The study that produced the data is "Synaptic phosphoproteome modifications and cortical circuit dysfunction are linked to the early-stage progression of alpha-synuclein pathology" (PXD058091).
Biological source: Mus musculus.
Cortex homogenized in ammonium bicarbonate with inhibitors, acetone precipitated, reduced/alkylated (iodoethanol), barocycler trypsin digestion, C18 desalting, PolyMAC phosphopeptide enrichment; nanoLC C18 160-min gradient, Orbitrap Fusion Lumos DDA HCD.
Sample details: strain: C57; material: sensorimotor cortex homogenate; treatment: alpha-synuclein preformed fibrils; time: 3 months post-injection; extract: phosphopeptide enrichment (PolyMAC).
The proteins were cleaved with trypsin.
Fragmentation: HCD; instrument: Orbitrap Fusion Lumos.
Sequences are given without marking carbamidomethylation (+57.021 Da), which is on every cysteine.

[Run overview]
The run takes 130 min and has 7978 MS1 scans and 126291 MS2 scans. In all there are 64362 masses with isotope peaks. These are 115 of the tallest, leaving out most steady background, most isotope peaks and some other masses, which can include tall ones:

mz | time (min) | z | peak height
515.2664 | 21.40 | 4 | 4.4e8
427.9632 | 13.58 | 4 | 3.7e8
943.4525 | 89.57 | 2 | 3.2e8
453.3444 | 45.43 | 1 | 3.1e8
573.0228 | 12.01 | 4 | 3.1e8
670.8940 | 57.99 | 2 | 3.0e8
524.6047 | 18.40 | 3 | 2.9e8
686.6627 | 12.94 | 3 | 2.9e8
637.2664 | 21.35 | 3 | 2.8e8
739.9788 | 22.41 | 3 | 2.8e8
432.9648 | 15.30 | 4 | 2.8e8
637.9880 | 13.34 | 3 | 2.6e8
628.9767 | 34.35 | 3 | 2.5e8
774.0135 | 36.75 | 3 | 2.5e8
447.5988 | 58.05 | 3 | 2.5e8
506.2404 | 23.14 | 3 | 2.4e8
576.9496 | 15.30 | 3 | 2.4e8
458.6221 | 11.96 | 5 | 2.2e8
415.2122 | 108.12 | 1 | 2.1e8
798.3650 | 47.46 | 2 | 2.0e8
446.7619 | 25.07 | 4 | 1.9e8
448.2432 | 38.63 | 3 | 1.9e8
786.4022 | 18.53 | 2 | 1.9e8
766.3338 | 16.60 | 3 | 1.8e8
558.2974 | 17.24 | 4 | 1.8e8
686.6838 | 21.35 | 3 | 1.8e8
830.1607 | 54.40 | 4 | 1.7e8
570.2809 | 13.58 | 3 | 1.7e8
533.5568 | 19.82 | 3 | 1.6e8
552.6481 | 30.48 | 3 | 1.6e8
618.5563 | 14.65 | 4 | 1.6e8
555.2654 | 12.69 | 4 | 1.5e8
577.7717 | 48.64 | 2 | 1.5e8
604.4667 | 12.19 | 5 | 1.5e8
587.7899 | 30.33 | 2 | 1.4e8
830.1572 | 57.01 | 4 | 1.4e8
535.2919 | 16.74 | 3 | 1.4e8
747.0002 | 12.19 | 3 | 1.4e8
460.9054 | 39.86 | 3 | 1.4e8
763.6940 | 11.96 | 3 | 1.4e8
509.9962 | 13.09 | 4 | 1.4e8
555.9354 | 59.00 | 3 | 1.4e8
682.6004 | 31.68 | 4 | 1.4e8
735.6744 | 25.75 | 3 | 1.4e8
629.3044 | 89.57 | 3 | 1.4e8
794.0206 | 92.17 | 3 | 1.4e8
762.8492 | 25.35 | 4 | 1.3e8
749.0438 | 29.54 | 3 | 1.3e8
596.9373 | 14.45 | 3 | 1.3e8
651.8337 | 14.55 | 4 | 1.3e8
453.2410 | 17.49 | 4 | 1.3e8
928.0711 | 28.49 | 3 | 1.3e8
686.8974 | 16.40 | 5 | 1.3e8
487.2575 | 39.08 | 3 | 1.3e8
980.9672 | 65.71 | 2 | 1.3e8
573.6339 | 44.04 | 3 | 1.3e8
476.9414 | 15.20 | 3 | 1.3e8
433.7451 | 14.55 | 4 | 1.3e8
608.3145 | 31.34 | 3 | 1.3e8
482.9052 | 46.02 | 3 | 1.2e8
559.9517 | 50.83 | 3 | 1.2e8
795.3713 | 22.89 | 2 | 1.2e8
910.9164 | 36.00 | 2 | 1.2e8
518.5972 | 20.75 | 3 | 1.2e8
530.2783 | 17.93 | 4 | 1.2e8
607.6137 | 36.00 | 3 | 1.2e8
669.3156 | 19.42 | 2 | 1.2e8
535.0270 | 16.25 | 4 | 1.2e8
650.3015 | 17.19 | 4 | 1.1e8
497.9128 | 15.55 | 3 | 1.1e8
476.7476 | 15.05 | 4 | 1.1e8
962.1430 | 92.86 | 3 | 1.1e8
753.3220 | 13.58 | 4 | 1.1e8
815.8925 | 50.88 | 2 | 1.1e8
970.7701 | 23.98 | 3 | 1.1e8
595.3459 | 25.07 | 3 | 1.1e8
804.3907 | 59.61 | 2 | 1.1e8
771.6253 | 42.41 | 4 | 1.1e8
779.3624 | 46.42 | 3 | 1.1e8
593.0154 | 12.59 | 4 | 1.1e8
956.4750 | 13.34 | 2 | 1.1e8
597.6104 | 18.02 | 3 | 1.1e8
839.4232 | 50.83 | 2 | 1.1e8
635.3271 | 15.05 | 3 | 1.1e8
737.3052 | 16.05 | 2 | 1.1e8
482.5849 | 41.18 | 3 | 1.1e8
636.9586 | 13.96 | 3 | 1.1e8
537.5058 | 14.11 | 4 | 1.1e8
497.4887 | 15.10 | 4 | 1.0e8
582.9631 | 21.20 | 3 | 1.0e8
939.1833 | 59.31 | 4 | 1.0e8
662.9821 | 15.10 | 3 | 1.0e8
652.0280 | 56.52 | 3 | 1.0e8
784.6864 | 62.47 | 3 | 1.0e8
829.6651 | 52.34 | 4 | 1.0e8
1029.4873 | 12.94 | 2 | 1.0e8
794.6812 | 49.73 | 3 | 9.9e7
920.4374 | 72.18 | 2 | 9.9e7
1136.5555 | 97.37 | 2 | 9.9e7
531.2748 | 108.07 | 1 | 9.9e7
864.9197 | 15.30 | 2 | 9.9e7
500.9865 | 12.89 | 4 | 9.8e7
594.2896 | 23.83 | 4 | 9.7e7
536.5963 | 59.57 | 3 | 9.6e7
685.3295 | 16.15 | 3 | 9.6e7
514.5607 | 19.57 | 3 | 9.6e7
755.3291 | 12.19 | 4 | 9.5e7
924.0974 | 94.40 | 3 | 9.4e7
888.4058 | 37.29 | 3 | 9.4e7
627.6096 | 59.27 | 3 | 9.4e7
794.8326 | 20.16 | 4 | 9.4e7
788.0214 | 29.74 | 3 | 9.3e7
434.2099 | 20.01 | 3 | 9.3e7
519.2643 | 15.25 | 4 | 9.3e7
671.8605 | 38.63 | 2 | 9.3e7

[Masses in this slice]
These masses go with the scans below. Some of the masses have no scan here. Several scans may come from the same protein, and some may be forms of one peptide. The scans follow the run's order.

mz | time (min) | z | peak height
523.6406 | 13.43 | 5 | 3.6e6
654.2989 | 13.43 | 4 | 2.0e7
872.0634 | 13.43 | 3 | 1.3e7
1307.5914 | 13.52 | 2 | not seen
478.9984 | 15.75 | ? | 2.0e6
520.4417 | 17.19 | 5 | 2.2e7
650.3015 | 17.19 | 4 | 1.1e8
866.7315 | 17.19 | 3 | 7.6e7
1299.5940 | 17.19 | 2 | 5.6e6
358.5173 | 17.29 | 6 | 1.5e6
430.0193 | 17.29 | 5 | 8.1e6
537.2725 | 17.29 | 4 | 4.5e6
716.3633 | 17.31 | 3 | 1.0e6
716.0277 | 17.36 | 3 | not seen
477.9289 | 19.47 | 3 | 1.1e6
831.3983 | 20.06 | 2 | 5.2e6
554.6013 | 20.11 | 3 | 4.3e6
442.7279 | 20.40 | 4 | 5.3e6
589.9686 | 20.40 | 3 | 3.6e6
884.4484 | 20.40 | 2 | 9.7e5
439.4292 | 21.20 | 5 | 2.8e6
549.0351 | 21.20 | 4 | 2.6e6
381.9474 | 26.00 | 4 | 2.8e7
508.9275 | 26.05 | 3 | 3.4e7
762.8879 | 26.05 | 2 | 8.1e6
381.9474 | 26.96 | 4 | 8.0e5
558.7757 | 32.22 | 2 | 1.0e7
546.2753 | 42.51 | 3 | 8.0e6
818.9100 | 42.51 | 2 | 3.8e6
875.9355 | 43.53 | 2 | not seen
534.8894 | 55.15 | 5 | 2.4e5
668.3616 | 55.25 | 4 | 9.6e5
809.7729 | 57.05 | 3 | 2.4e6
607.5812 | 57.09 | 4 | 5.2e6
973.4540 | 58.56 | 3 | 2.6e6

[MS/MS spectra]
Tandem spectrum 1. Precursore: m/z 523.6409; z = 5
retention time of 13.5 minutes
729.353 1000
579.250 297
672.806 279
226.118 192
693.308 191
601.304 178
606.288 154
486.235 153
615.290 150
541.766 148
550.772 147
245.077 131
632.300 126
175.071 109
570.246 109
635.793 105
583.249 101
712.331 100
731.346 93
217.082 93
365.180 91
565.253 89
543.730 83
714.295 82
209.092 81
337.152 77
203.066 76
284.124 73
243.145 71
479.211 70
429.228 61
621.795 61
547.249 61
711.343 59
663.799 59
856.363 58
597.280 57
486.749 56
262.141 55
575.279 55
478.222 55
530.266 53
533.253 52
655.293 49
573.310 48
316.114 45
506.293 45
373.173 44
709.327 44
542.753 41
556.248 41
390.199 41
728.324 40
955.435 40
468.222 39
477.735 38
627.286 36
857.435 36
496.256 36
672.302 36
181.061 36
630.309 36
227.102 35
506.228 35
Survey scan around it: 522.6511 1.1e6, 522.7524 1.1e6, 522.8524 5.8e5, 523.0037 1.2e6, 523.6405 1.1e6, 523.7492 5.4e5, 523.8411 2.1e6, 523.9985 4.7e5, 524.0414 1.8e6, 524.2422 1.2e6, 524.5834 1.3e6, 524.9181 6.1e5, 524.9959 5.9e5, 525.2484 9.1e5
What each peak is: {"262.141": "y2", "390.199": "y3", "575.279": "y5", "632.300": "y6", "729.353": "y7", "365.180": "y7++", "429.228": "y8++", "550.772": "y10++", "615.290": "y11++", "672.806": "y12++", "203.066": "b2", "714.295": "b6", "479.211": "b8++", "543.730": "b9++", "579.250": "b10++", "635.793": "b11++", "693.308": "b12++", "373.173": "y3-NH3", "711.343": "y7-H2O", "712.331": "y7-NH3", "477.735": "y9-NH3++", "541.766": "y10-H2O++", "606.288": "y11-H2O++", "663.799": "y12-H2O++", "284.124": "b3-H2O", "570.246": "b10-H2O++", "175.071": "a2", "217.082": "int DE-CO", "243.145": "int NK", "245.077": "int DE", "316.114": "int DEA", "468.222": "int PGGQQ", "583.249": "int PGGQQD"}
Hits: {"DSVM[+15.9949]HQKDEALDEENKPGGQQDK": "99%"}

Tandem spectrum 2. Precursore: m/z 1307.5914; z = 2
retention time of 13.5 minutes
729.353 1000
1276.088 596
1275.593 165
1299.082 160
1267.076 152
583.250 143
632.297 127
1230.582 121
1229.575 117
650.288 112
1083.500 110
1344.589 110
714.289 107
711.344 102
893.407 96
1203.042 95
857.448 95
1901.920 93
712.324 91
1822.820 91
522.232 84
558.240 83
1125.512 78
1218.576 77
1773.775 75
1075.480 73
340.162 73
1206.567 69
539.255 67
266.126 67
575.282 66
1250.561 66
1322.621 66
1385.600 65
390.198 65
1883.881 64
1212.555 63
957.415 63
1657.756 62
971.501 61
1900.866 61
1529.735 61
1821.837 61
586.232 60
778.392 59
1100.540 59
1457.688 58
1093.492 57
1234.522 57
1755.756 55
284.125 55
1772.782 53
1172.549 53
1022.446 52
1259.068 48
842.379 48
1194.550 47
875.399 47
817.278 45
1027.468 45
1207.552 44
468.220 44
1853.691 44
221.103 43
Same neutral mass as scan 1, at another charge and at about the same time. The peaks in common include scan 1's b6, y3, y5, y6 and y7.
What each peak is: {"390.198": "y3", "575.282": "y5", "632.297": "y6", "729.353": "y7", "857.448": "y8", "971.501": "y9", "1100.540": "y10", "1229.575": "y11", "1344.589": "y12", "1457.688": "y13", "1657.756": "y15", "1772.782": "y16", "1900.866": "y17", "1083.500": "y19++", "1206.567": "y21++", "586.232": "b5", "714.289": "b6", "842.379": "b7", "957.415": "b8", "1385.600": "b12", "1234.522": "b22++", "711.344": "y7-H2O", "712.324": "y7-NH3", "1212.555": "y11-NH3", "1755.756": "y16-NH3", "1883.881": "y17-NH3", "284.125": "b3-H2O", "522.232": "b5-CH4SO", "650.288": "b6-CH4SO", "893.407": "b8-CH4SO", "1093.492": "b10-CH4SO", "1821.837": "b16-CH4SO", "1275.593": "precursor-CH4SO++", "1299.082": "precursor-NH3++", "266.126": "int HQ", "340.162": "int PGGQ", "468.220": "int PGGQQ", "583.250": "int PGGQQD", "1230.582": "y11 13C", "1773.775": "y16 13C"}
Hits: {"DSVM[+15.9949]HQKDEALDEENKPGGQQDK": "99%"}

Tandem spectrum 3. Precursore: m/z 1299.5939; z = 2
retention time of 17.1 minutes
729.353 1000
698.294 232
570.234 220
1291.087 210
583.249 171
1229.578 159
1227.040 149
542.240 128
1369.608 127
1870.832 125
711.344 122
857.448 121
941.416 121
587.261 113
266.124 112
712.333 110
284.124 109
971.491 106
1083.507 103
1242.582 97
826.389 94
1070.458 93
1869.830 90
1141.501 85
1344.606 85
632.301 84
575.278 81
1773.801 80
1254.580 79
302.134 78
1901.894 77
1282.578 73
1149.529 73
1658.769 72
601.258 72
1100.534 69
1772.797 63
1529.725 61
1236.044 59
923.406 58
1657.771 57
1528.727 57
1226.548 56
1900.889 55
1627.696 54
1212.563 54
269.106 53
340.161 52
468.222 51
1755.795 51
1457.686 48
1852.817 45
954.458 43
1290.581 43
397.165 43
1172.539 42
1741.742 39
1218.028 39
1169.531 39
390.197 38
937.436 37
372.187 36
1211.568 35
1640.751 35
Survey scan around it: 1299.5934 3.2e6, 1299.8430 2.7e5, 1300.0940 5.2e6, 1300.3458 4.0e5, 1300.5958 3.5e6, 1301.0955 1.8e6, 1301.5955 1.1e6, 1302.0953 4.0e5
Against scan 1, the neutral mass is about 15.99 Da lighter. Shared peaks include that scan's y3, y5, y6 and y7. Moved by the same mass: that scan's b6 to 698.294.
What each peak is: {"390.197": "y3", "575.278": "y5", "632.301": "y6", "729.353": "y7", "857.448": "y8", "971.491": "y9", "1100.534": "y10", "1229.578": "y11", "1344.606": "y12", "1457.686": "y13", "1528.727": "y14", "1657.771": "y15", "1772.797": "y16", "1900.889": "y17", "1083.507": "y19++", "302.134": "b3", "570.234": "b5", "698.294": "b6", "826.389": "b7", "941.416": "b8", "1070.458": "b9", "1141.501": "b10", "1254.580": "b11", "1369.608": "b12", "1627.696": "b14", "1741.742": "b15", "1869.830": "b16", "1226.548": "b22++", "372.187": "y3-H2O", "711.344": "y7-H2O", "712.333": "y7-NH3", "954.458": "y9-NH3", "1211.568": "y11-H2O", "1640.751": "y15-NH3", "284.124": "b3-H2O", "923.406": "b8-H2O", "1852.817": "b16-NH3", "1218.028": "b22-NH3++", "542.240": "a5", "1290.581": "precursor-H2O++", "1291.087": "precursor-NH3++", "266.124": "int HQ", "269.106": "int MH", "340.161": "int PGGQ", "397.165": "int MHQ", "468.222": "int PGGQQ", "583.249": "int PGGQQD", "1227.040": "b22++ 13C", "1529.725": "y14 13C", "1658.769": "y15 13C", "1773.801": "y16 13C", "1870.832": "b16 13C", "1901.894": "y17 13C"}
Hits: {"DSVMHQKDEALDEENKPGGQQDK": "99%"}

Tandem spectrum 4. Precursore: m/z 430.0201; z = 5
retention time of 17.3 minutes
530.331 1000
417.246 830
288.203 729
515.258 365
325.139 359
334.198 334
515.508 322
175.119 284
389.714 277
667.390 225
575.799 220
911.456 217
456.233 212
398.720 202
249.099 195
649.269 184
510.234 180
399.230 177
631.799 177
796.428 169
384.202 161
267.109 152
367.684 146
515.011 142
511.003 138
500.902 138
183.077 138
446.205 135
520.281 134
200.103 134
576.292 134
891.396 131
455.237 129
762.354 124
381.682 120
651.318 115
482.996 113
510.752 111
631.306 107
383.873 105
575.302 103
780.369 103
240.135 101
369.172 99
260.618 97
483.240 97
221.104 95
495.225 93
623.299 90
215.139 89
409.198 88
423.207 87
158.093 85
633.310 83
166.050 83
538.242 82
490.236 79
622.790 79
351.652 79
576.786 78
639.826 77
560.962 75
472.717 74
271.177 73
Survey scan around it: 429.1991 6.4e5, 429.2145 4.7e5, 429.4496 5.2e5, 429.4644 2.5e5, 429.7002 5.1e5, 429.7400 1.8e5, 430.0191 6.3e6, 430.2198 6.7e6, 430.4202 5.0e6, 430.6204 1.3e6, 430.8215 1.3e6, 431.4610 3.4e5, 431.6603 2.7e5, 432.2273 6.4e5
What each peak is: {"175.119": "y1", "288.203": "y2", "417.246": "y3", "530.331": "y4", "667.390": "y5", "334.198": "y5++", "796.428": "y6", "398.720": "y6++", "911.456": "y7", "456.233": "y7++", "520.281": "y8++", "560.962": "y13+++", "200.103": "b2", "369.172": "b6++", "490.236": "b8++", "158.093": "y1-NH3", "271.177": "y2-NH3", "389.714": "y6-H2O++", "575.302": "y9-H2O++", "575.799": "y9-NH3++", "639.826": "y10-H2O++", "183.077": "b2-NH3", "249.099": "int EH-H2O", "267.109": "int EH", "409.198": "int HRD", "423.207": "int EHR", "510.234": "int KDEH"}
Hits: {"AQEHRDLEQKDEHLELR": "99%"}

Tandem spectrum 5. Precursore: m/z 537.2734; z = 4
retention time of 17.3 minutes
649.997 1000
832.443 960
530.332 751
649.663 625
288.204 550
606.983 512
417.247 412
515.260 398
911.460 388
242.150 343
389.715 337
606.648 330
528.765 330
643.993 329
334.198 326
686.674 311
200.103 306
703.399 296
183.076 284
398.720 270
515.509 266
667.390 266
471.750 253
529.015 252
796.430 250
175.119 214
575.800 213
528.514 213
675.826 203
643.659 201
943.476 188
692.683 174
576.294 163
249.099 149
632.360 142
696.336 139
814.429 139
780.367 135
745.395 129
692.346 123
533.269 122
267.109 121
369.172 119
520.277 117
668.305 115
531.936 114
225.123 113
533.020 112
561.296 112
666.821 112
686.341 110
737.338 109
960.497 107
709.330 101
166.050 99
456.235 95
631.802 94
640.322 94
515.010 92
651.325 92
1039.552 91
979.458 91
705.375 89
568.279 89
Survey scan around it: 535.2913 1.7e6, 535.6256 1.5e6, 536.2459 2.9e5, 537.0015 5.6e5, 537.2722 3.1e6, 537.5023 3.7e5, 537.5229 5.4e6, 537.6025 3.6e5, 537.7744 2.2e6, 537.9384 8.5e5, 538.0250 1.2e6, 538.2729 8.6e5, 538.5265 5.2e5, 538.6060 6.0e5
The same neutral mass as scan 4, in a different charge state and at about the same time. The peaks in common include scan 4's y4, y5, y5++, y6, y6++, y7, y7++ and y8++.
What each peak is: {"175.119": "y1", "288.204": "y2", "417.247": "y3", "530.332": "y4", "667.390": "y5", "334.198": "y5++", "796.430": "y6", "398.720": "y6++", "911.460": "y7", "456.235": "y7++", "1039.552": "y8", "520.277": "y8++", "705.375": "y11++", "606.648": "y14+++", "649.663": "y15+++", "692.346": "y16+++", "200.103": "b2", "737.338": "b6", "369.172": "b6++", "979.458": "b8", "675.826": "b11++", "389.715": "y6-H2O++", "575.800": "y9-NH3++", "640.322": "y10-NH3++", "183.076": "b2-NH3", "666.821": "b11-H2O++", "533.020": "precursor-NH3++++", "249.099": "int EH-H2O", "267.109": "int EH", "533.269": "precursor-NH3++++ 13C", "606.983": "y14+++ 13C", "649.997": "y15+++ 13C", "692.683": "y16+++ 13C"}
Hits: {"AQEHRDLEQKDEHLELR": "99%"}
Likely interfering peptide: IQEAGTEVVK [z=2] - b2 242.150, y6 632.360, y7 703.399, y8 832.443, y9 960.497

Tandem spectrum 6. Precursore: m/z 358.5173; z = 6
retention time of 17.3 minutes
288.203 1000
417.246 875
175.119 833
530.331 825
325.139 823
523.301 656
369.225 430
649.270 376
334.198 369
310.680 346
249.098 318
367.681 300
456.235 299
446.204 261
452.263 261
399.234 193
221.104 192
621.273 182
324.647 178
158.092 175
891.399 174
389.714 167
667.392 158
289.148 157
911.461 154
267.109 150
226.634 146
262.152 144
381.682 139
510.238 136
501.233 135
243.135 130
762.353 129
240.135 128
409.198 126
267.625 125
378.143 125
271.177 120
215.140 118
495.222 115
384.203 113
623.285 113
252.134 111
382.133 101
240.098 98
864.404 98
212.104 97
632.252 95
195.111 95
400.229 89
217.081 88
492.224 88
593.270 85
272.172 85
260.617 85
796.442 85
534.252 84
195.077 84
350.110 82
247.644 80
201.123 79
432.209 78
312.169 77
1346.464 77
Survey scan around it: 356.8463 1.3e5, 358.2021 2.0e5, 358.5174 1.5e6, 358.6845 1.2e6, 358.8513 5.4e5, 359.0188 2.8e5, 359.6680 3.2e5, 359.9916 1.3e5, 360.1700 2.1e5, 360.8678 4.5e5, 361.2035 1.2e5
The same neutral mass as scan 4, in a different charge state and at about the same time. Shared peaks include scan 4's y2, y3, y4, y5, y5++, y6, y7 and y7++.
What each peak is: {"175.119": "y1", "288.203": "y2", "417.246": "y3", "530.331": "y4", "667.392": "y5", "334.198": "y5++", "796.442": "y6", "911.461": "y7", "456.235": "y7++", "158.092": "y1-NH3", "271.177": "y2-NH3", "399.234": "y3-H2O", "389.714": "y6-H2O++", "409.198": "int HRD", "495.222": "int DEHL", "501.233": "int EQKD"}
Hits: {"AQEHRDLEQKDEHLELR": "90%"}

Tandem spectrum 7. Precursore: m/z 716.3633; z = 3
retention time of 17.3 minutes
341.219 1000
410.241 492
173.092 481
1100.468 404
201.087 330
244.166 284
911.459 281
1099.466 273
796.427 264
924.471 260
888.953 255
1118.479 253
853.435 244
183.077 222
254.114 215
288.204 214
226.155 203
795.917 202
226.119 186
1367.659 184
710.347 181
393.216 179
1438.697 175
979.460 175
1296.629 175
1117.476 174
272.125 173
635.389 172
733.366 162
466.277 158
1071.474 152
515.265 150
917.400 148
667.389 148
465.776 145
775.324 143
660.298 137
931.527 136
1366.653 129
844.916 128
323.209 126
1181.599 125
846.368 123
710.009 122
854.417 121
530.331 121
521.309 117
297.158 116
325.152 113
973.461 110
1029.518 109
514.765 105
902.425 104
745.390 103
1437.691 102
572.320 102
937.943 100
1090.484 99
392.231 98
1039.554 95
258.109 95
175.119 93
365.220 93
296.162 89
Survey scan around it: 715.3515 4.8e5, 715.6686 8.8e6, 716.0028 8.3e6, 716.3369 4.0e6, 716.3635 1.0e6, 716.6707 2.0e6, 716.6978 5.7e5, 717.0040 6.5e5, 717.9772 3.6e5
What each peak is: {"175.119": "y1", "288.204": "y2", "530.331": "y4", "667.389": "y5", "796.427": "y6", "911.459": "y7", "1039.554": "y8", "979.460": "b8", "183.077": "b2-NH3", "1090.484": "b9-NH3", "710.347": "precursor-NH3+++"}
Hits: {"AQEHRDLEQKDEHLELR isolated at M+1": "99%"}

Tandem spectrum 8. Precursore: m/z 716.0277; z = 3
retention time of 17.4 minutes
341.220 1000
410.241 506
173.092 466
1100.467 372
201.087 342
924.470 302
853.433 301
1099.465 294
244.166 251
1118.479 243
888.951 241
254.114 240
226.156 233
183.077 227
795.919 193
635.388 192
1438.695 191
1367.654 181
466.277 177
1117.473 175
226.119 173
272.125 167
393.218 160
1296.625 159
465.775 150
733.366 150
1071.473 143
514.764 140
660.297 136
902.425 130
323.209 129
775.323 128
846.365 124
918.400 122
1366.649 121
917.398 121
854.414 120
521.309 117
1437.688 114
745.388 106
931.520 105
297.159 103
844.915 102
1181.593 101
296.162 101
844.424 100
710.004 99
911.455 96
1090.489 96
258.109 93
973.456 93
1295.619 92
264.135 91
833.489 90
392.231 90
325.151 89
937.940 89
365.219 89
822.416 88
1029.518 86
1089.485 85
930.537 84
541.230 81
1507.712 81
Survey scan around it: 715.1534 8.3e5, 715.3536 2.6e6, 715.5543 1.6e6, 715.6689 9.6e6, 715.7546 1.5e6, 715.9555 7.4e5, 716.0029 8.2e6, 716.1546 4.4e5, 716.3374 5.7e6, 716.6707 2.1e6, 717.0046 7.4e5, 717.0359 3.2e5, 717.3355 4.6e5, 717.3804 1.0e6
What each peak is: {"911.455": "y7", "1507.712": "y12-NH3", "1029.518": "y16-NH3++", "183.077": "b2-NH3", "1090.489": "b9-NH3"}
Hits: {"AQEHRDLEQKDEHLELR": "60%"}

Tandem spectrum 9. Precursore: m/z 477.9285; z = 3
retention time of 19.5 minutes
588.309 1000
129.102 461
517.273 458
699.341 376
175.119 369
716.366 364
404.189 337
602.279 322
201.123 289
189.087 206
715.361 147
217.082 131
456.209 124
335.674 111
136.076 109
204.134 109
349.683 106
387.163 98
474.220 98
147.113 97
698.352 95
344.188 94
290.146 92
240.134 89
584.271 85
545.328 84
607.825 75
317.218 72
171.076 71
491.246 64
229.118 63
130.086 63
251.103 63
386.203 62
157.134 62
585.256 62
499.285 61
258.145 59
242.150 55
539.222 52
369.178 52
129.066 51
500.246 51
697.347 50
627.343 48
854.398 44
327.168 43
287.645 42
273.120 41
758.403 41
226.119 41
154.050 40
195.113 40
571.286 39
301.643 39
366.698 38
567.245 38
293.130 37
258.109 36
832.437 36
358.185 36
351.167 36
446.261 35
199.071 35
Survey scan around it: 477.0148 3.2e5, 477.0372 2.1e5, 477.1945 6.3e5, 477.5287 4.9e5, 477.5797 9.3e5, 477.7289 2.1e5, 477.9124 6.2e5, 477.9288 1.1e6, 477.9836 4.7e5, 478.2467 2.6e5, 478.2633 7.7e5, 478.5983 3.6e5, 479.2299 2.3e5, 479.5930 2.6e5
What each peak is: {"147.113": "y1", "204.134": "y2", "317.218": "y3", "446.261": "y4", "545.328": "y5", "832.437": "y8", "229.118": "b2", "715.361": "b6", "358.185": "b6++", "129.102": "y1-H2O", "130.086": "y1-NH3", "697.347": "b6-H2O", "201.123": "a2"}
Hits: {"DLDKKDTAVELGK": "90%"}
Likely interfering peptide: SEKEQLQALNDR [z=3] - y1 175.119, b2 217.082, y2 290.146, y3 404.189, b4 474.220, y4 517.273, y5 588.309, b5 602.279, y6 716.366

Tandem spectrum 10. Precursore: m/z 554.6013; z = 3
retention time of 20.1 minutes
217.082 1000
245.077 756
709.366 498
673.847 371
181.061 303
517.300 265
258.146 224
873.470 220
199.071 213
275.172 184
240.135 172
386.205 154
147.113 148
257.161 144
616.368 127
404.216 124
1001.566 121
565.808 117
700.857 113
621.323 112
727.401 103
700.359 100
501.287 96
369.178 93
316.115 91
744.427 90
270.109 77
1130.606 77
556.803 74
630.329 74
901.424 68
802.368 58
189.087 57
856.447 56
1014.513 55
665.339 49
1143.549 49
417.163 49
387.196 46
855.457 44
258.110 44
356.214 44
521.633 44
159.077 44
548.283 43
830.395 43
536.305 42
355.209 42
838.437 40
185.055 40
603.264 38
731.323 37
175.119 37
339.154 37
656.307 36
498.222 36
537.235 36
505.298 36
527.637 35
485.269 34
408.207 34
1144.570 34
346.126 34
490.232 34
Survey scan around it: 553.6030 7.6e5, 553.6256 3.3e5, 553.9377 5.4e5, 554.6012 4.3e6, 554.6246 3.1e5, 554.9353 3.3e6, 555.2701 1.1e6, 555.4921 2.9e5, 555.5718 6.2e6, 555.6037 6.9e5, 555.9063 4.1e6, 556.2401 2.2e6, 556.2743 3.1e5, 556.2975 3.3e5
What each peak is: {"147.113": "y1", "275.172": "y2", "404.216": "y3", "517.300": "y4", "616.368": "y5", "744.427": "y6", "873.470": "y7", "1001.566": "y8", "501.287": "y8++", "1130.606": "y9", "565.808": "y9++", "630.329": "y10++", "673.847": "y11++", "709.366": "y12++", "245.077": "b2", "316.115": "b3", "257.161": "y2-H2O", "258.146": "y2-NH3", "386.205": "y3-H2O", "727.401": "y6-NH3", "855.457": "y7-H2O", "856.447": "y7-NH3", "556.803": "y9-H2O++", "621.323": "y10-H2O++", "665.339": "y11-NH3++", "700.359": "y12-H2O++", "700.857": "y12-NH3++", "217.082": "a2", "159.077": "int AS", "258.110": "int EQ", "346.126": "int SEE", "417.163": "int EASE"}
Hits: {"DEASEEKEQVLEQK": "99%"}

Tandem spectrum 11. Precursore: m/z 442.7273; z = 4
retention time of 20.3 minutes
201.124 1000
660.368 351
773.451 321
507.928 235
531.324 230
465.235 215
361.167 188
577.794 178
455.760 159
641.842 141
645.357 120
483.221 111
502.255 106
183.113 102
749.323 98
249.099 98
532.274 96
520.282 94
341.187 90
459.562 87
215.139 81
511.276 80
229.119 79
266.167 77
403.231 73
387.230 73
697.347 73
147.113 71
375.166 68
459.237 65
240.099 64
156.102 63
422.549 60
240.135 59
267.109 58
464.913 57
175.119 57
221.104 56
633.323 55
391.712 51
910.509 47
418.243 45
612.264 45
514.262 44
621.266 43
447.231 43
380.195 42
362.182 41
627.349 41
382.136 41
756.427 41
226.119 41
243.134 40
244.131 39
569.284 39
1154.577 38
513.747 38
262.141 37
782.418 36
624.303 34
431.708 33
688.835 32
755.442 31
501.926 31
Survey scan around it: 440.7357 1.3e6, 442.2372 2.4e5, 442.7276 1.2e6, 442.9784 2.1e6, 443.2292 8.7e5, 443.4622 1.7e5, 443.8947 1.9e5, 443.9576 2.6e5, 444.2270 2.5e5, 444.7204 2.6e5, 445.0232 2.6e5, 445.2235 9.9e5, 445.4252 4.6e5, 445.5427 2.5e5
What each peak is: {"147.113": "y1", "262.141": "y2", "418.243": "y3", "531.324": "y4", "266.167": "y4++", "660.368": "y5", "773.451": "y6", "387.230": "y6++", "910.509": "y7", "455.760": "y7++", "520.282": "y8++", "1154.577": "y9", "577.794": "y9++", "641.842": "y10++", "229.119": "b2", "244.131": "y2-H2O", "755.442": "y6-H2O", "756.427": "y6-NH3", "511.276": "y8-H2O++", "569.284": "y9-NH3++", "633.323": "y10-NH3++", "201.124": "a2", "215.139": "int LE-CO", "243.134": "int LE", "249.099": "int EH-H2O", "267.109": "int EH", "362.182": "int EHL-H2O", "380.195": "int EHL", "382.136": "int DEH", "514.262": "int ELRD"}
Hits: {"DLEQKDEHLELRDK": "99%"}

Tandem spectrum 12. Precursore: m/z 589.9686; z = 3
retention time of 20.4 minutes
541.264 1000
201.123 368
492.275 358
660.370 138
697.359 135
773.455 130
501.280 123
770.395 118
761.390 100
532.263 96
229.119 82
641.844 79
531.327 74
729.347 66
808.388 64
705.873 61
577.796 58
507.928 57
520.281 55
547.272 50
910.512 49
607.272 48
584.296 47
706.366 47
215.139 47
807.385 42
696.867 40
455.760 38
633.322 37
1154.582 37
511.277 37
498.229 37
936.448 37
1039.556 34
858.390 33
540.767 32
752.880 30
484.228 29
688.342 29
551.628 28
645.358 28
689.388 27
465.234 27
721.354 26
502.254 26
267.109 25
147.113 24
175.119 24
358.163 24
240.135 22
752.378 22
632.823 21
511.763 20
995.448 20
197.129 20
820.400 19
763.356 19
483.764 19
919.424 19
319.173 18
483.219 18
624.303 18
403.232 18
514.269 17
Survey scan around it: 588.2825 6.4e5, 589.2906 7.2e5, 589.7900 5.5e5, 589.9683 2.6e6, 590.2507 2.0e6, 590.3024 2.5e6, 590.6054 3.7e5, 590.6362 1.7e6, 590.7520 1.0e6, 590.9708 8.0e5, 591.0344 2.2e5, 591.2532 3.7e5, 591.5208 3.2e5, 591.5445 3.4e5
Same neutral mass as scan 11, at another charge and at about the same time. Shared peaks include scan 11's y5, y6, y7, y7++, y8++, y9, y9++ and y10++.
What each peak is: {"147.113": "y1", "531.327": "y4", "660.370": "y5", "773.455": "y6", "910.512": "y7", "455.760": "y7++", "1039.556": "y8", "520.281": "y8++", "1154.582": "y9", "577.796": "y9++", "641.844": "y10++", "705.873": "y11++", "770.395": "y12++", "551.628": "y13+++", "229.119": "b2", "358.163": "b3", "729.347": "b6", "858.390": "b7", "995.448": "b8", "498.229": "b8++", "511.277": "y8-H2O++", "511.763": "y8-NH3++", "696.867": "y11-H2O++", "697.359": "y11-NH3++", "761.390": "y12-H2O++", "201.123": "a2", "584.296": "precursor-NH3+++", "267.109": "int EH"}
Hits: {"DLEQKDEHLELRDK": "99%"}

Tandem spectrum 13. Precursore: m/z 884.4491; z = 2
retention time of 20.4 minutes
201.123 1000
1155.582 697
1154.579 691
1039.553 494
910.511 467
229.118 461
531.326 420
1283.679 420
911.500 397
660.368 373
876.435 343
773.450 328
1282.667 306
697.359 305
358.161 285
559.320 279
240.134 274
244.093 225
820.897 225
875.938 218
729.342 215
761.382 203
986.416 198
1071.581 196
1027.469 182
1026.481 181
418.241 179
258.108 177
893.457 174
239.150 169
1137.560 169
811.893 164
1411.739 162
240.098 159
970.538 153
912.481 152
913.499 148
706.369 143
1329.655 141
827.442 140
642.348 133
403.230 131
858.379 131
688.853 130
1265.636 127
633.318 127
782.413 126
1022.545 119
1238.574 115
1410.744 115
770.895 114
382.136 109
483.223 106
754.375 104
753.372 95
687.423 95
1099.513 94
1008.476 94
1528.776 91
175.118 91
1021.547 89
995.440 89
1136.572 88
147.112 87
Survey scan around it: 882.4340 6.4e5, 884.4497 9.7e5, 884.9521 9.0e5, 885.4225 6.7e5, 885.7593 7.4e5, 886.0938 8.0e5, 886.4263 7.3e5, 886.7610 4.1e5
The same neutral mass as scan 12, at another charge and at about the same time. Shared peaks include scan 12's b8, y1, y4, y5, y6, y7, y8 and y9.
What each peak is: {"147.112": "y1", "418.241": "y3", "531.326": "y4", "660.368": "y5", "773.450": "y6", "910.511": "y7", "1039.553": "y8", "1154.579": "y9", "1282.667": "y10", "1410.744": "y11", "229.118": "b2", "358.161": "b3", "729.342": "b6", "858.379": "b7", "995.440": "b8", "1021.547": "y8-H2O", "1136.572": "y9-H2O", "1137.560": "y9-NH3", "1265.636": "y10-NH3", "697.359": "y11-NH3++", "761.382": "y12-H2O++", "201.123": "a2", "875.938": "precursor-NH3++", "240.098": "int EQ-H2O", "258.108": "int EQ", "382.136": "int DEH", "876.435": "precursor-NH3++ 13C", "1155.582": "y9 13C", "1283.679": "y10 13C", "1411.739": "y11 13C"}
Hits: {"DLEQKDEHLELRDK": "99%"}

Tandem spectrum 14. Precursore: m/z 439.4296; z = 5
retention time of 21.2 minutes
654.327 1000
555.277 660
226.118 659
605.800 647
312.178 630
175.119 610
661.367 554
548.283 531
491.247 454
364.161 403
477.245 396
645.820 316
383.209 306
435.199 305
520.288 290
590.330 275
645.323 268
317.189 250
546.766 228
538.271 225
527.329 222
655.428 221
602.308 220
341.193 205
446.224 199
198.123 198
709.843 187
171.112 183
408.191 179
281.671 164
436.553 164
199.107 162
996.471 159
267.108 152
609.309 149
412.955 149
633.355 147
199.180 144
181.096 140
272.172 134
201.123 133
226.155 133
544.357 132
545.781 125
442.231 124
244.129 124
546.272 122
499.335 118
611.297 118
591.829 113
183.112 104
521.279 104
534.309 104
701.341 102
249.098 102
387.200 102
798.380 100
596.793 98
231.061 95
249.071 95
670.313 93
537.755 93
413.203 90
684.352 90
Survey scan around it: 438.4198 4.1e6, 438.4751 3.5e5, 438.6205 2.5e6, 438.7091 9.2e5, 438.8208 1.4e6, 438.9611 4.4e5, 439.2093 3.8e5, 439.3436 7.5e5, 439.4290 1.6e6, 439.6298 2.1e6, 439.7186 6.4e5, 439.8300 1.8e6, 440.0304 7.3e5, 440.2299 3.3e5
What each peak is: {"175.119": "y1", "312.178": "y2", "538.271": "y4", "609.309": "y5", "383.209": "y6++", "491.247": "y8++", "555.277": "y9++", "605.800": "y10++", "654.327": "y11++", "436.553": "y11+++", "435.199": "b4", "548.283": "b5", "661.367": "b6", "546.272": "y9-H2O++", "546.766": "y9-NH3++", "596.793": "y10-H2O++", "645.323": "y11-H2O++", "645.820": "y11-NH3++", "709.843": "y12-NH3++", "520.288": "a5", "171.112": "int PT-CO", "181.096": "int PT-H2O", "198.123": "int PQ-CO", "199.107": "int PT", "226.118": "int PQ", "249.098": "int EH-H2O", "267.108": "int EH", "364.161": "int PEH", "477.245": "int PEHI", "590.330": "int PEHII"}
Hits: {"APEHIIPQPTQTDRAPEHR": "99%"}

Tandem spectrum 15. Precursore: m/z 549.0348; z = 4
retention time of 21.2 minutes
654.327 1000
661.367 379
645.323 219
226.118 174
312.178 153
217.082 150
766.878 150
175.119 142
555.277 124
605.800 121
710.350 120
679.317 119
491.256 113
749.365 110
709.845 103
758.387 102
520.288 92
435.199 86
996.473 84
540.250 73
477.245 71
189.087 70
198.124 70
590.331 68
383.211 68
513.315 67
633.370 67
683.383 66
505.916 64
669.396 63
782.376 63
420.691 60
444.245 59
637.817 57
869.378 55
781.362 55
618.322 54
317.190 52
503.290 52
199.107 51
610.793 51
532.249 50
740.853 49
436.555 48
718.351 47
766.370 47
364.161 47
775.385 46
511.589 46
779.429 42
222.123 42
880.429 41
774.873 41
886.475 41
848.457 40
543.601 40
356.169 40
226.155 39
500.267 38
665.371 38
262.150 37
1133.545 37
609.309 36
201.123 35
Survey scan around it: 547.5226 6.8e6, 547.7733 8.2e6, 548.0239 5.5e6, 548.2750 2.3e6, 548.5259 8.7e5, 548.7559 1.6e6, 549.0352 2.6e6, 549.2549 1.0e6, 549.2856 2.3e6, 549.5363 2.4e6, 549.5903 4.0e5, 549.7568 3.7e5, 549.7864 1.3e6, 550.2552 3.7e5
The same neutral mass as scan 14, at another charge and at about the same time. The peaks in common include that scan's y2, y5, y6++, y8++, y9++, y10++, y11++ and y11+++.
What each peak is: {"175.119": "y1", "312.178": "y2", "609.309": "y5", "383.211": "y6++", "880.429": "y7", "491.256": "y8++", "555.277": "y9++", "605.800": "y10++", "654.327": "y11++", "436.555": "y11+++", "718.351": "y12++", "766.878": "y13++", "511.589": "y13+++", "435.199": "b4", "661.367": "b6", "886.475": "b8", "645.323": "y11-H2O++", "709.845": "y12-NH3++", "633.370": "a6", "189.087": "int TD-CO", "198.124": "int PQ-CO", "199.107": "int PT", "217.082": "int TD", "226.118": "int PQ", "364.161": "int PEH", "477.245": "int PEHI", "590.331": "int PEHII", "710.350": "y12-NH3++ 13C"}
Hits: {"APEHIIPQPTQTDRAPEHR": "99%"}

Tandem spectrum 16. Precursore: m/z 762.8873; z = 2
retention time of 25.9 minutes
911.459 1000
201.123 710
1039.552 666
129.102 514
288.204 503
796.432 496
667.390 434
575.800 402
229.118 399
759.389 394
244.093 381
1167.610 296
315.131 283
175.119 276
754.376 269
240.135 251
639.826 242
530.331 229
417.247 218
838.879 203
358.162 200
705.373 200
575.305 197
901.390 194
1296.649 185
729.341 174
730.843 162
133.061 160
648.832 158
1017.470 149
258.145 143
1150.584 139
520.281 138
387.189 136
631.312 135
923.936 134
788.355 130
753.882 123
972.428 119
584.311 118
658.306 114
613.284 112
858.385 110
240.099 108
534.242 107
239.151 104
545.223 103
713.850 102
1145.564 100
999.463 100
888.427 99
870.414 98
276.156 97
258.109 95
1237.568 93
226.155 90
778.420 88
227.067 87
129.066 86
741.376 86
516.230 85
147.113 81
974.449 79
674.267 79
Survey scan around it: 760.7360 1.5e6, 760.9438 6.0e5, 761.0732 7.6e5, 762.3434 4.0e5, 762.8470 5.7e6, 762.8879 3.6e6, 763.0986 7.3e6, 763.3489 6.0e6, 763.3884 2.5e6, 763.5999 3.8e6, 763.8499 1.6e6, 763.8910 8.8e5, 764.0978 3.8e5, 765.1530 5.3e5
Against scan 11, the neutral mass is about 243.12 Da lighter. Shared peaks include that scan's b2. Shifted by that mass: that scan's y3 to 175.119 (y1 here), y4 to 288.204 (y2 here), y5 to 417.247 (y3 here), y6 to 530.331 (y4 here), y7 to 667.390 (y5 here).
What each peak is: {"175.119": "y1", "288.204": "y2", "417.247": "y3", "530.331": "y4", "667.390": "y5", "796.432": "y6", "911.459": "y7", "1039.552": "y8", "520.281": "y8++", "1167.610": "y9", "584.311": "y9++", "1296.649": "y10", "648.832": "y10++", "705.373": "y11++", "229.118": "b2", "358.162": "b3", "729.341": "b6", "858.385": "b7", "1237.568": "b10", "778.420": "y6-H2O", "1150.584": "y9-NH3", "575.305": "y9-H2O++", "575.800": "y9-NH3++", "639.826": "y10-H2O++", "201.123": "a2", "753.882": "precursor-H2O++", "754.376": "precursor-NH3++", "240.099": "int EQ-H2O", "258.109": "int EQ"}
Hits: {"DLEQKDEHLELR": "99%"}

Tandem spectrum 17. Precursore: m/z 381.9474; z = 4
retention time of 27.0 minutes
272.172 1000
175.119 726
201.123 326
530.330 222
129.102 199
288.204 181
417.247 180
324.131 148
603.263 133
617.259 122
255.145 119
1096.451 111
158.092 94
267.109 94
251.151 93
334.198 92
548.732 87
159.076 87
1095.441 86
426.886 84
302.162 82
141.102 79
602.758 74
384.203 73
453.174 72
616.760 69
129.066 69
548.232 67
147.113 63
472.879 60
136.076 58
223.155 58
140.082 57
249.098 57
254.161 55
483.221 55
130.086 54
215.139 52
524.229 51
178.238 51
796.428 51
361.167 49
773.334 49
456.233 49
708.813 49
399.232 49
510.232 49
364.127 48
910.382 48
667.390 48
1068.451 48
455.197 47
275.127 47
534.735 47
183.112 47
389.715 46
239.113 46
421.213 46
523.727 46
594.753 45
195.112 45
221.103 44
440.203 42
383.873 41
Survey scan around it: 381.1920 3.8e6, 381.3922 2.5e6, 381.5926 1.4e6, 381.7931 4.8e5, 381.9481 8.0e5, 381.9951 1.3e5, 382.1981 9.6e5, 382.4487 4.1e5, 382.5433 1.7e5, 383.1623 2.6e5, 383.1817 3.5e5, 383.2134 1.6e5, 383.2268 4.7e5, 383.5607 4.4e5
The same neutral mass as scan 16, at another charge. Shared peaks include scan 16's y1, y2, y3, y4, y5 and y6.
What each peak is: {"175.119": "y1", "288.204": "y2", "417.247": "y3", "530.330": "y4", "667.390": "y5", "334.198": "y5++", "796.428": "y6", "456.233": "y7++", "158.092": "y1-NH3", "399.232": "y3-H2O", "389.715": "y6-H2O++", "201.123": "a2", "510.232": "int KDEH"}
Hits: {"DLEQKDEHLELR": "99%"}

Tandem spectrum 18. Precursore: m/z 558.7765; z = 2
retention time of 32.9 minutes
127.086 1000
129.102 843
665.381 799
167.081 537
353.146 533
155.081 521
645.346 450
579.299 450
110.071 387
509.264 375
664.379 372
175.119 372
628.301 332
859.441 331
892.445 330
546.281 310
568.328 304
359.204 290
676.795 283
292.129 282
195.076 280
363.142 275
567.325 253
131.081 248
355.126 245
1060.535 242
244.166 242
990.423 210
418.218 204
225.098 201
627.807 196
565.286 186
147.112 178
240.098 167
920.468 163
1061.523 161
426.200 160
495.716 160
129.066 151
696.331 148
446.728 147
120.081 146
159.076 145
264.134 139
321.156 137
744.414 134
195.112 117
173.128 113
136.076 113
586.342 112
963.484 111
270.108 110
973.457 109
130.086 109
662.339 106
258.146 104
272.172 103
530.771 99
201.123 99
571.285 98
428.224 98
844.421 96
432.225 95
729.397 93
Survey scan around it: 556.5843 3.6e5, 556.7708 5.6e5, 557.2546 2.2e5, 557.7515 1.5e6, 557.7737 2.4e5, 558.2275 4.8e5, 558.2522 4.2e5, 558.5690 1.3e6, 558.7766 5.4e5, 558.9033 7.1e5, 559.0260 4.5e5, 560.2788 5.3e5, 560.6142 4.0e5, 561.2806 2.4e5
What each peak is: {"175.119": "y1", "418.218": "y3", "546.281": "y4", "645.346": "y5", "744.414": "y6", "859.441": "y7", "240.098": "b2-H2O", "355.126": "b3-H2O"}
Hits: {"EQDVVQGWR": "90%"}

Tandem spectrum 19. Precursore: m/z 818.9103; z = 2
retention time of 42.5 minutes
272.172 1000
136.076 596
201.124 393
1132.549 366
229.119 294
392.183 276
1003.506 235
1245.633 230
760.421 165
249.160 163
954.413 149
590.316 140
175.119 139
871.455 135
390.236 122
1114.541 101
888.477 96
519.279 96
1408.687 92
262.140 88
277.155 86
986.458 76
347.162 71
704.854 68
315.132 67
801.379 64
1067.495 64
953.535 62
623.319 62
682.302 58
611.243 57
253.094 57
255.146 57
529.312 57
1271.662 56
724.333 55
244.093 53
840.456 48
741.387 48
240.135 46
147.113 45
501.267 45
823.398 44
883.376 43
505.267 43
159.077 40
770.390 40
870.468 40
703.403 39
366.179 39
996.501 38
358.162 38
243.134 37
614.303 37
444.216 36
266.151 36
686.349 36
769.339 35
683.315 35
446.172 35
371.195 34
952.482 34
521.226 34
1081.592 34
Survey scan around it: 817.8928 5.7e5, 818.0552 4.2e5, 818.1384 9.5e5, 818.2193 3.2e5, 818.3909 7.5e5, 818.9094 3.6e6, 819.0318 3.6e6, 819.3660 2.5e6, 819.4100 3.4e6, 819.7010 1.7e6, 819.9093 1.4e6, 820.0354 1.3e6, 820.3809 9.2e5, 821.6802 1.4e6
What each peak is: {"147.113": "y1", "262.140": "y2", "390.236": "y3", "519.279": "y4", "590.316": "y5", "703.403": "y6", "760.421": "y7", "888.477": "y8", "1003.506": "y9", "1132.549": "y10", "1245.633": "y11", "623.319": "y11++", "1408.687": "y12", "704.854": "y12++", "229.119": "b2", "392.183": "b3", "505.267": "b4", "501.267": "y4-H2O", "870.468": "y8-H2O", "871.455": "y8-NH3", "1114.541": "y10-H2O", "201.124": "a2", "243.134": "int LE", "244.093": "int DQ", "249.160": "int LY-CO", "277.155": "int LY", "358.162": "int LED", "371.195": "int GLAE", "521.226": "int YLED", "136.076": "Imm-Y"}
Hits: {"DLYLEDQGLAEKDK": "99%"}
Likely interfering peptide: DAQMVHSNALNEDTQDELGDPR [z=3] - y1 175.119, y2 272.172, b3 315.132, b4 446.172, b6 682.302, y6 686.349, y7 801.379, b8 883.376, b9 954.413, b10 1067.495

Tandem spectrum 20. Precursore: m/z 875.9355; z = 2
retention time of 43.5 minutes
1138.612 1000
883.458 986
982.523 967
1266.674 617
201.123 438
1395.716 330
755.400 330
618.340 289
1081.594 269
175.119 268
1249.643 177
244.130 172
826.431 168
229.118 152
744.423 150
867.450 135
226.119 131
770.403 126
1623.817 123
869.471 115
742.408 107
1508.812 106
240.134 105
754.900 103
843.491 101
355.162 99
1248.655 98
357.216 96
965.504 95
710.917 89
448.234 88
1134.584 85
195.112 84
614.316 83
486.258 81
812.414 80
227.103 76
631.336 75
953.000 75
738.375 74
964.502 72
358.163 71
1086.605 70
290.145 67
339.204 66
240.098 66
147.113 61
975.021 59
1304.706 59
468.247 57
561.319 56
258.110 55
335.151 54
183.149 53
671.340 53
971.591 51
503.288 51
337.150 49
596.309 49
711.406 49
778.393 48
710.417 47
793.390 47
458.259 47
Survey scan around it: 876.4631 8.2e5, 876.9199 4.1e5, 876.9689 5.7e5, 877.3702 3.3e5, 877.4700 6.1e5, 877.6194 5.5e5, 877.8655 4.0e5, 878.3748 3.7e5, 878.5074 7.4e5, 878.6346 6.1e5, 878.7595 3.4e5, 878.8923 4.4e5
What each peak is: {"175.119": "y1", "290.145": "y2", "631.336": "y5", "744.423": "y6", "843.491": "y7", "971.591": "y8", "1086.605": "y9", "614.316": "y5-NH3"}
Hits: {"T[+79.9663]PEEKDKVLVLEDR": "90%"}
Likely interfering peptide: KDLEQGVVGAHGLLCR [z=2] - b2 244.130, y2 335.151, y3 448.234, b4 486.258, y4 561.319, y5 618.340, y6 755.400, b7 770.403, y7 826.431, b8 869.471, y8 883.458, y9 982.523, y10 1081.594, b11 1134.584, y11 1138.612, y12 1266.674, y13 1395.716, y15 1623.817

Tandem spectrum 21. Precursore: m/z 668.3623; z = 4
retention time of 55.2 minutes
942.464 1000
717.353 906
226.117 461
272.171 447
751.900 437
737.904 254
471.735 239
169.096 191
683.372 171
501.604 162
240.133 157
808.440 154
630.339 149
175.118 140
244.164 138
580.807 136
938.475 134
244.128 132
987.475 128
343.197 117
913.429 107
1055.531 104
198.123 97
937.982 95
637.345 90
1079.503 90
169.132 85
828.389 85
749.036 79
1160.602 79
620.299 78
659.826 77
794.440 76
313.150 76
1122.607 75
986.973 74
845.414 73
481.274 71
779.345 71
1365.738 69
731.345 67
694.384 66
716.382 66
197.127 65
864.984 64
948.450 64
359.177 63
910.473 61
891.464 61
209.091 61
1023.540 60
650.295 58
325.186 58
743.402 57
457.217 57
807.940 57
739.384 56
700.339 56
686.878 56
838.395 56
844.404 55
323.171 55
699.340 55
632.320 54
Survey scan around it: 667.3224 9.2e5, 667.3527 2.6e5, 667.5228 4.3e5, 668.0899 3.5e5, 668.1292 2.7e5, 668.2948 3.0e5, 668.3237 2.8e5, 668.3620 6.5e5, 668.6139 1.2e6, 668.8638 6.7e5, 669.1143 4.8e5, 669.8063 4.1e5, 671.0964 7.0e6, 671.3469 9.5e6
What each peak is: {"175.118": "y1", "620.299": "y5", "717.353": "y6", "359.177": "y6++", "845.414": "y7", "942.464": "y8", "471.735": "y8++", "1055.531": "y9", "244.128": "b2", "343.197": "b3", "1365.738": "b12", "683.372": "b12++", "751.900": "b13++", "501.604": "b13+++", "808.440": "b14++", "864.984": "b15++", "794.440": "b21+++", "699.340": "y6-H2O", "828.389": "y7-NH3", "226.117": "b2-H2O", "325.186": "b3-H2O", "1122.607": "b10-NH3", "169.096": "int AP", "323.171": "int PQP"}
Hits: {"DKVLVLEDRAPEHIIPQPTQTDR": "99%"}

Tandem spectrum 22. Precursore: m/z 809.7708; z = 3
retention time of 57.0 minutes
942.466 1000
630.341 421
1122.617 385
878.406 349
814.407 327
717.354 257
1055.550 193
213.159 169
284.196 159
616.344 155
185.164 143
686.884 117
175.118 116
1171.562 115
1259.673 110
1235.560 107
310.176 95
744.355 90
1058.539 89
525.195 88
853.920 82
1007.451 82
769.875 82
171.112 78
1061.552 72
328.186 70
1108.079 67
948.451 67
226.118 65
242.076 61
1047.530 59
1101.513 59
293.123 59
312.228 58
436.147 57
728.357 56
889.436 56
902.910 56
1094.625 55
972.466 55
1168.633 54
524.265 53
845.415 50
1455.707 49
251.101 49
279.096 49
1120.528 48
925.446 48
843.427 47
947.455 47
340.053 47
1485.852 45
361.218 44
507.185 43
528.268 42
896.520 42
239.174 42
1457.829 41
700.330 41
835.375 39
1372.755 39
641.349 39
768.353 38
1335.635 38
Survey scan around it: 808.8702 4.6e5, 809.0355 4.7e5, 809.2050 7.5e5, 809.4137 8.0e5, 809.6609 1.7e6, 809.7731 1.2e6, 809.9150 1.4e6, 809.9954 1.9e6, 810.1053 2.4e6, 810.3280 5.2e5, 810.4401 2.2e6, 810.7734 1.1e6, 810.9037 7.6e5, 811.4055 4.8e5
Against scan 21, the neutral mass is about 243.13 Da lighter. Recurring here: that scan's y1, y6, y7, y8 and y9. Shifted by that mass, divided by the ion's charge: scan 21's b12 to 1122.617 (b10 here), b13++ to 630.341 (b11++ here), b14++ to 686.884 (b12++ here).
What each peak is: {"175.118": "y1", "717.354": "y6", "845.415": "y7", "942.466": "y8", "1055.550": "y9", "1168.633": "y10", "1058.539": "y18++", "1108.079": "y19++", "213.159": "b2", "312.228": "b3", "896.520": "b8", "1122.617": "b10", "1259.673": "b11", "630.341": "b11++", "1372.755": "b12", "686.884": "b12++", "1485.852": "b13", "700.330": "y6-NH3", "925.446": "y8-NH3", "185.164": "a2", "1094.625": "a10", "226.118": "int PQ"}
Hits: {"VLVLEDRAPEHIIPQPTQTDR": "99%"}
Likely interfering peptide: AVLVDLEPGTM[+15.9949]DSVR [z=2] - b2 171.112, b3 284.196, y3 361.218, y8 878.406, y9 1007.451, y10 1120.528, y11 1235.560

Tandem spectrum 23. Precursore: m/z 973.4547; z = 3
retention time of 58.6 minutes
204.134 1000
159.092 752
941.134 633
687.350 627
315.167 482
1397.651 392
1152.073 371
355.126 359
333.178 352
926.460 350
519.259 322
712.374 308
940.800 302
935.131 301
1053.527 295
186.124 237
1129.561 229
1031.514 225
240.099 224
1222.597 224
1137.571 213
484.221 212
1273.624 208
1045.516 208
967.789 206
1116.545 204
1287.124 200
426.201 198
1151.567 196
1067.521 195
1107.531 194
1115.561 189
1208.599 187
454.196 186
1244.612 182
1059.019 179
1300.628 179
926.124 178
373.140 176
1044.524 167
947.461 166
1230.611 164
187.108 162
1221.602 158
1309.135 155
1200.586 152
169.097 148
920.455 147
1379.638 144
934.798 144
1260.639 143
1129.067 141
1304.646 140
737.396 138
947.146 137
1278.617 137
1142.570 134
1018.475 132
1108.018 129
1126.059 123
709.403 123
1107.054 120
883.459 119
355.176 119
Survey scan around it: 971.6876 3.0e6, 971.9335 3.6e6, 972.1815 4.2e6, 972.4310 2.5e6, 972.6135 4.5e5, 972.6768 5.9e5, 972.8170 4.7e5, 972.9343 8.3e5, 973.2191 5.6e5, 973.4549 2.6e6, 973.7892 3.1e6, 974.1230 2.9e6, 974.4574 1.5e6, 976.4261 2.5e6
What each peak is: {"204.134": "y2", "333.178": "y3", "519.259": "y4", "687.350": "y6", "883.459": "y8", "712.374": "y13++", "1273.624": "y22++", "373.140": "b3", "186.124": "y2-H2O", "187.108": "y2-NH3", "315.167": "y3-H2O", "1208.599": "y11-NH3", "240.099": "b2-H2O", "355.126": "b3-H2O", "454.196": "b4-H2O", "1397.651": "b12-H3PO4", "1067.521": "b19-H3PO4++", "1151.567": "b21-H3PO4++", "1244.612": "b22-H3PO4++", "1309.135": "b23-H3PO4++", "940.800": "precursor-H3PO4+++", "967.789": "precursor-NH3+++", "169.097": "int PA", "355.176": "int PAW", "484.221": "int PAWE", "159.092": "Imm-W", "941.134": "precursor-H3PO4+++ 13C", "1152.073": "b21-H3PO4++ 13C"}
Hits: {"EQDVVQGWRETS[+79.9663]PTRGEPVPAWEGK": "70%", "EQDVVQGWRET[+79.9663]SPTRGEPVPAWEGK": "20%"}
Localization is not certain.

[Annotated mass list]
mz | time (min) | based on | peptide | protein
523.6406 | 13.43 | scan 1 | DSVM[+15.9949]HQKDEALDEENKPGGQQDK | Map1a
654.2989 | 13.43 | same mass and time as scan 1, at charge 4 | DSVM[+15.9949]HQKDEALDEENKPGGQQDK | Map1a
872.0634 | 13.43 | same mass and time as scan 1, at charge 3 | DSVM[+15.9949]HQKDEALDEENKPGGQQDK | Map1a
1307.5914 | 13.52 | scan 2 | DSVM[+15.9949]HQKDEALDEENKPGGQQDK | Map1a
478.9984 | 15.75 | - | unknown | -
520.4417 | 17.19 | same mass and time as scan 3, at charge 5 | DSVMHQKDEALDEENKPGGQQDK | Map1a
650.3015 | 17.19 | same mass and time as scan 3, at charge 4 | DSVMHQKDEALDEENKPGGQQDK | Map1a
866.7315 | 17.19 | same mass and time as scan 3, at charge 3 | DSVMHQKDEALDEENKPGGQQDK | Map1a
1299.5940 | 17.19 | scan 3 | DSVMHQKDEALDEENKPGGQQDK | Map1a
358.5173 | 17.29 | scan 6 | AQEHRDLEQKDEHLELR | Map1a
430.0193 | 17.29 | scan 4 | AQEHRDLEQKDEHLELR | Map1a
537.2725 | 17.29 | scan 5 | AQEHRDLEQKDEHLELR | Map1a
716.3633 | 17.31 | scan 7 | AQEHRDLEQKDEHLELR isolated at M+1 | Map1a
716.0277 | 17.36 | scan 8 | AQEHRDLEQKDEHLELR (uncertain) | Map1a, if the peptide is right
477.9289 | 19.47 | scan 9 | DLDKKDTAVELGK | Map1a
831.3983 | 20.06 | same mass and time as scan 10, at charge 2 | DEASEEKEQVLEQK | Map1a
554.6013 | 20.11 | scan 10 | DEASEEKEQVLEQK | Map1a
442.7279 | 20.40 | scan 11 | DLEQKDEHLELRDK | Map1a
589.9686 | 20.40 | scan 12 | DLEQKDEHLELRDK | Map1a
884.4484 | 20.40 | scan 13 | DLEQKDEHLELRDK | Map1a
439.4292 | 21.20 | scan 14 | APEHIIPQPTQTDRAPEHR | Map1a
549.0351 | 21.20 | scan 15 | APEHIIPQPTQTDRAPEHR | Map1a
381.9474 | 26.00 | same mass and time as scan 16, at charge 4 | DLEQKDEHLELR | Map1a
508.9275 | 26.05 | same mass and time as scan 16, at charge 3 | DLEQKDEHLELR | Map1a
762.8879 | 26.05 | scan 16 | DLEQKDEHLELR | Map1a
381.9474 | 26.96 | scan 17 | DLEQKDEHLELR | Map1a
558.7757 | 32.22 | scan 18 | EQDVVQGWR | Map1a
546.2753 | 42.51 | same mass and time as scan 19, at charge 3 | DLYLEDQGLAEKDK | Map1a
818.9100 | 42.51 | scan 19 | DLYLEDQGLAEKDK | Map1a
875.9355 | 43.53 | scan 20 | T[+79.9663]PEEKDKVLVLEDR | Map1a
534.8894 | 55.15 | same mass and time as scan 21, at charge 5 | DKVLVLEDRAPEHIIPQPTQTDR | Map1a
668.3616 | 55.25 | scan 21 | DKVLVLEDRAPEHIIPQPTQTDR | Map1a
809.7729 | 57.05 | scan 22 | VLVLEDRAPEHIIPQPTQTDR | Map1a
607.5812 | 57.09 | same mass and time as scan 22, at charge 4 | VLVLEDRAPEHIIPQPTQTDR | Map1a
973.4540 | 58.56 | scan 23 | EQDVVQGWRETS[+79.9663]PTRGEPVPAWEGK (site uncertain) | Map1a

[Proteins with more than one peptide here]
- Scans 1, 2, 3, 4, 5, 6, 7, 9, 10, 11, 12, 13, 14, 15, 16, 17, 18, 19, 20, 21, 22 and 23: 13 peptides of Microtubule-associated protein 1A (Map1a, Q9QYR6). These scans cover residues 1369-1391, 1399-1411, 1419-1432, 1453-1504, 1513-1526 and 1623-1647 of its 2776 residues. Scan 8 may belong here too.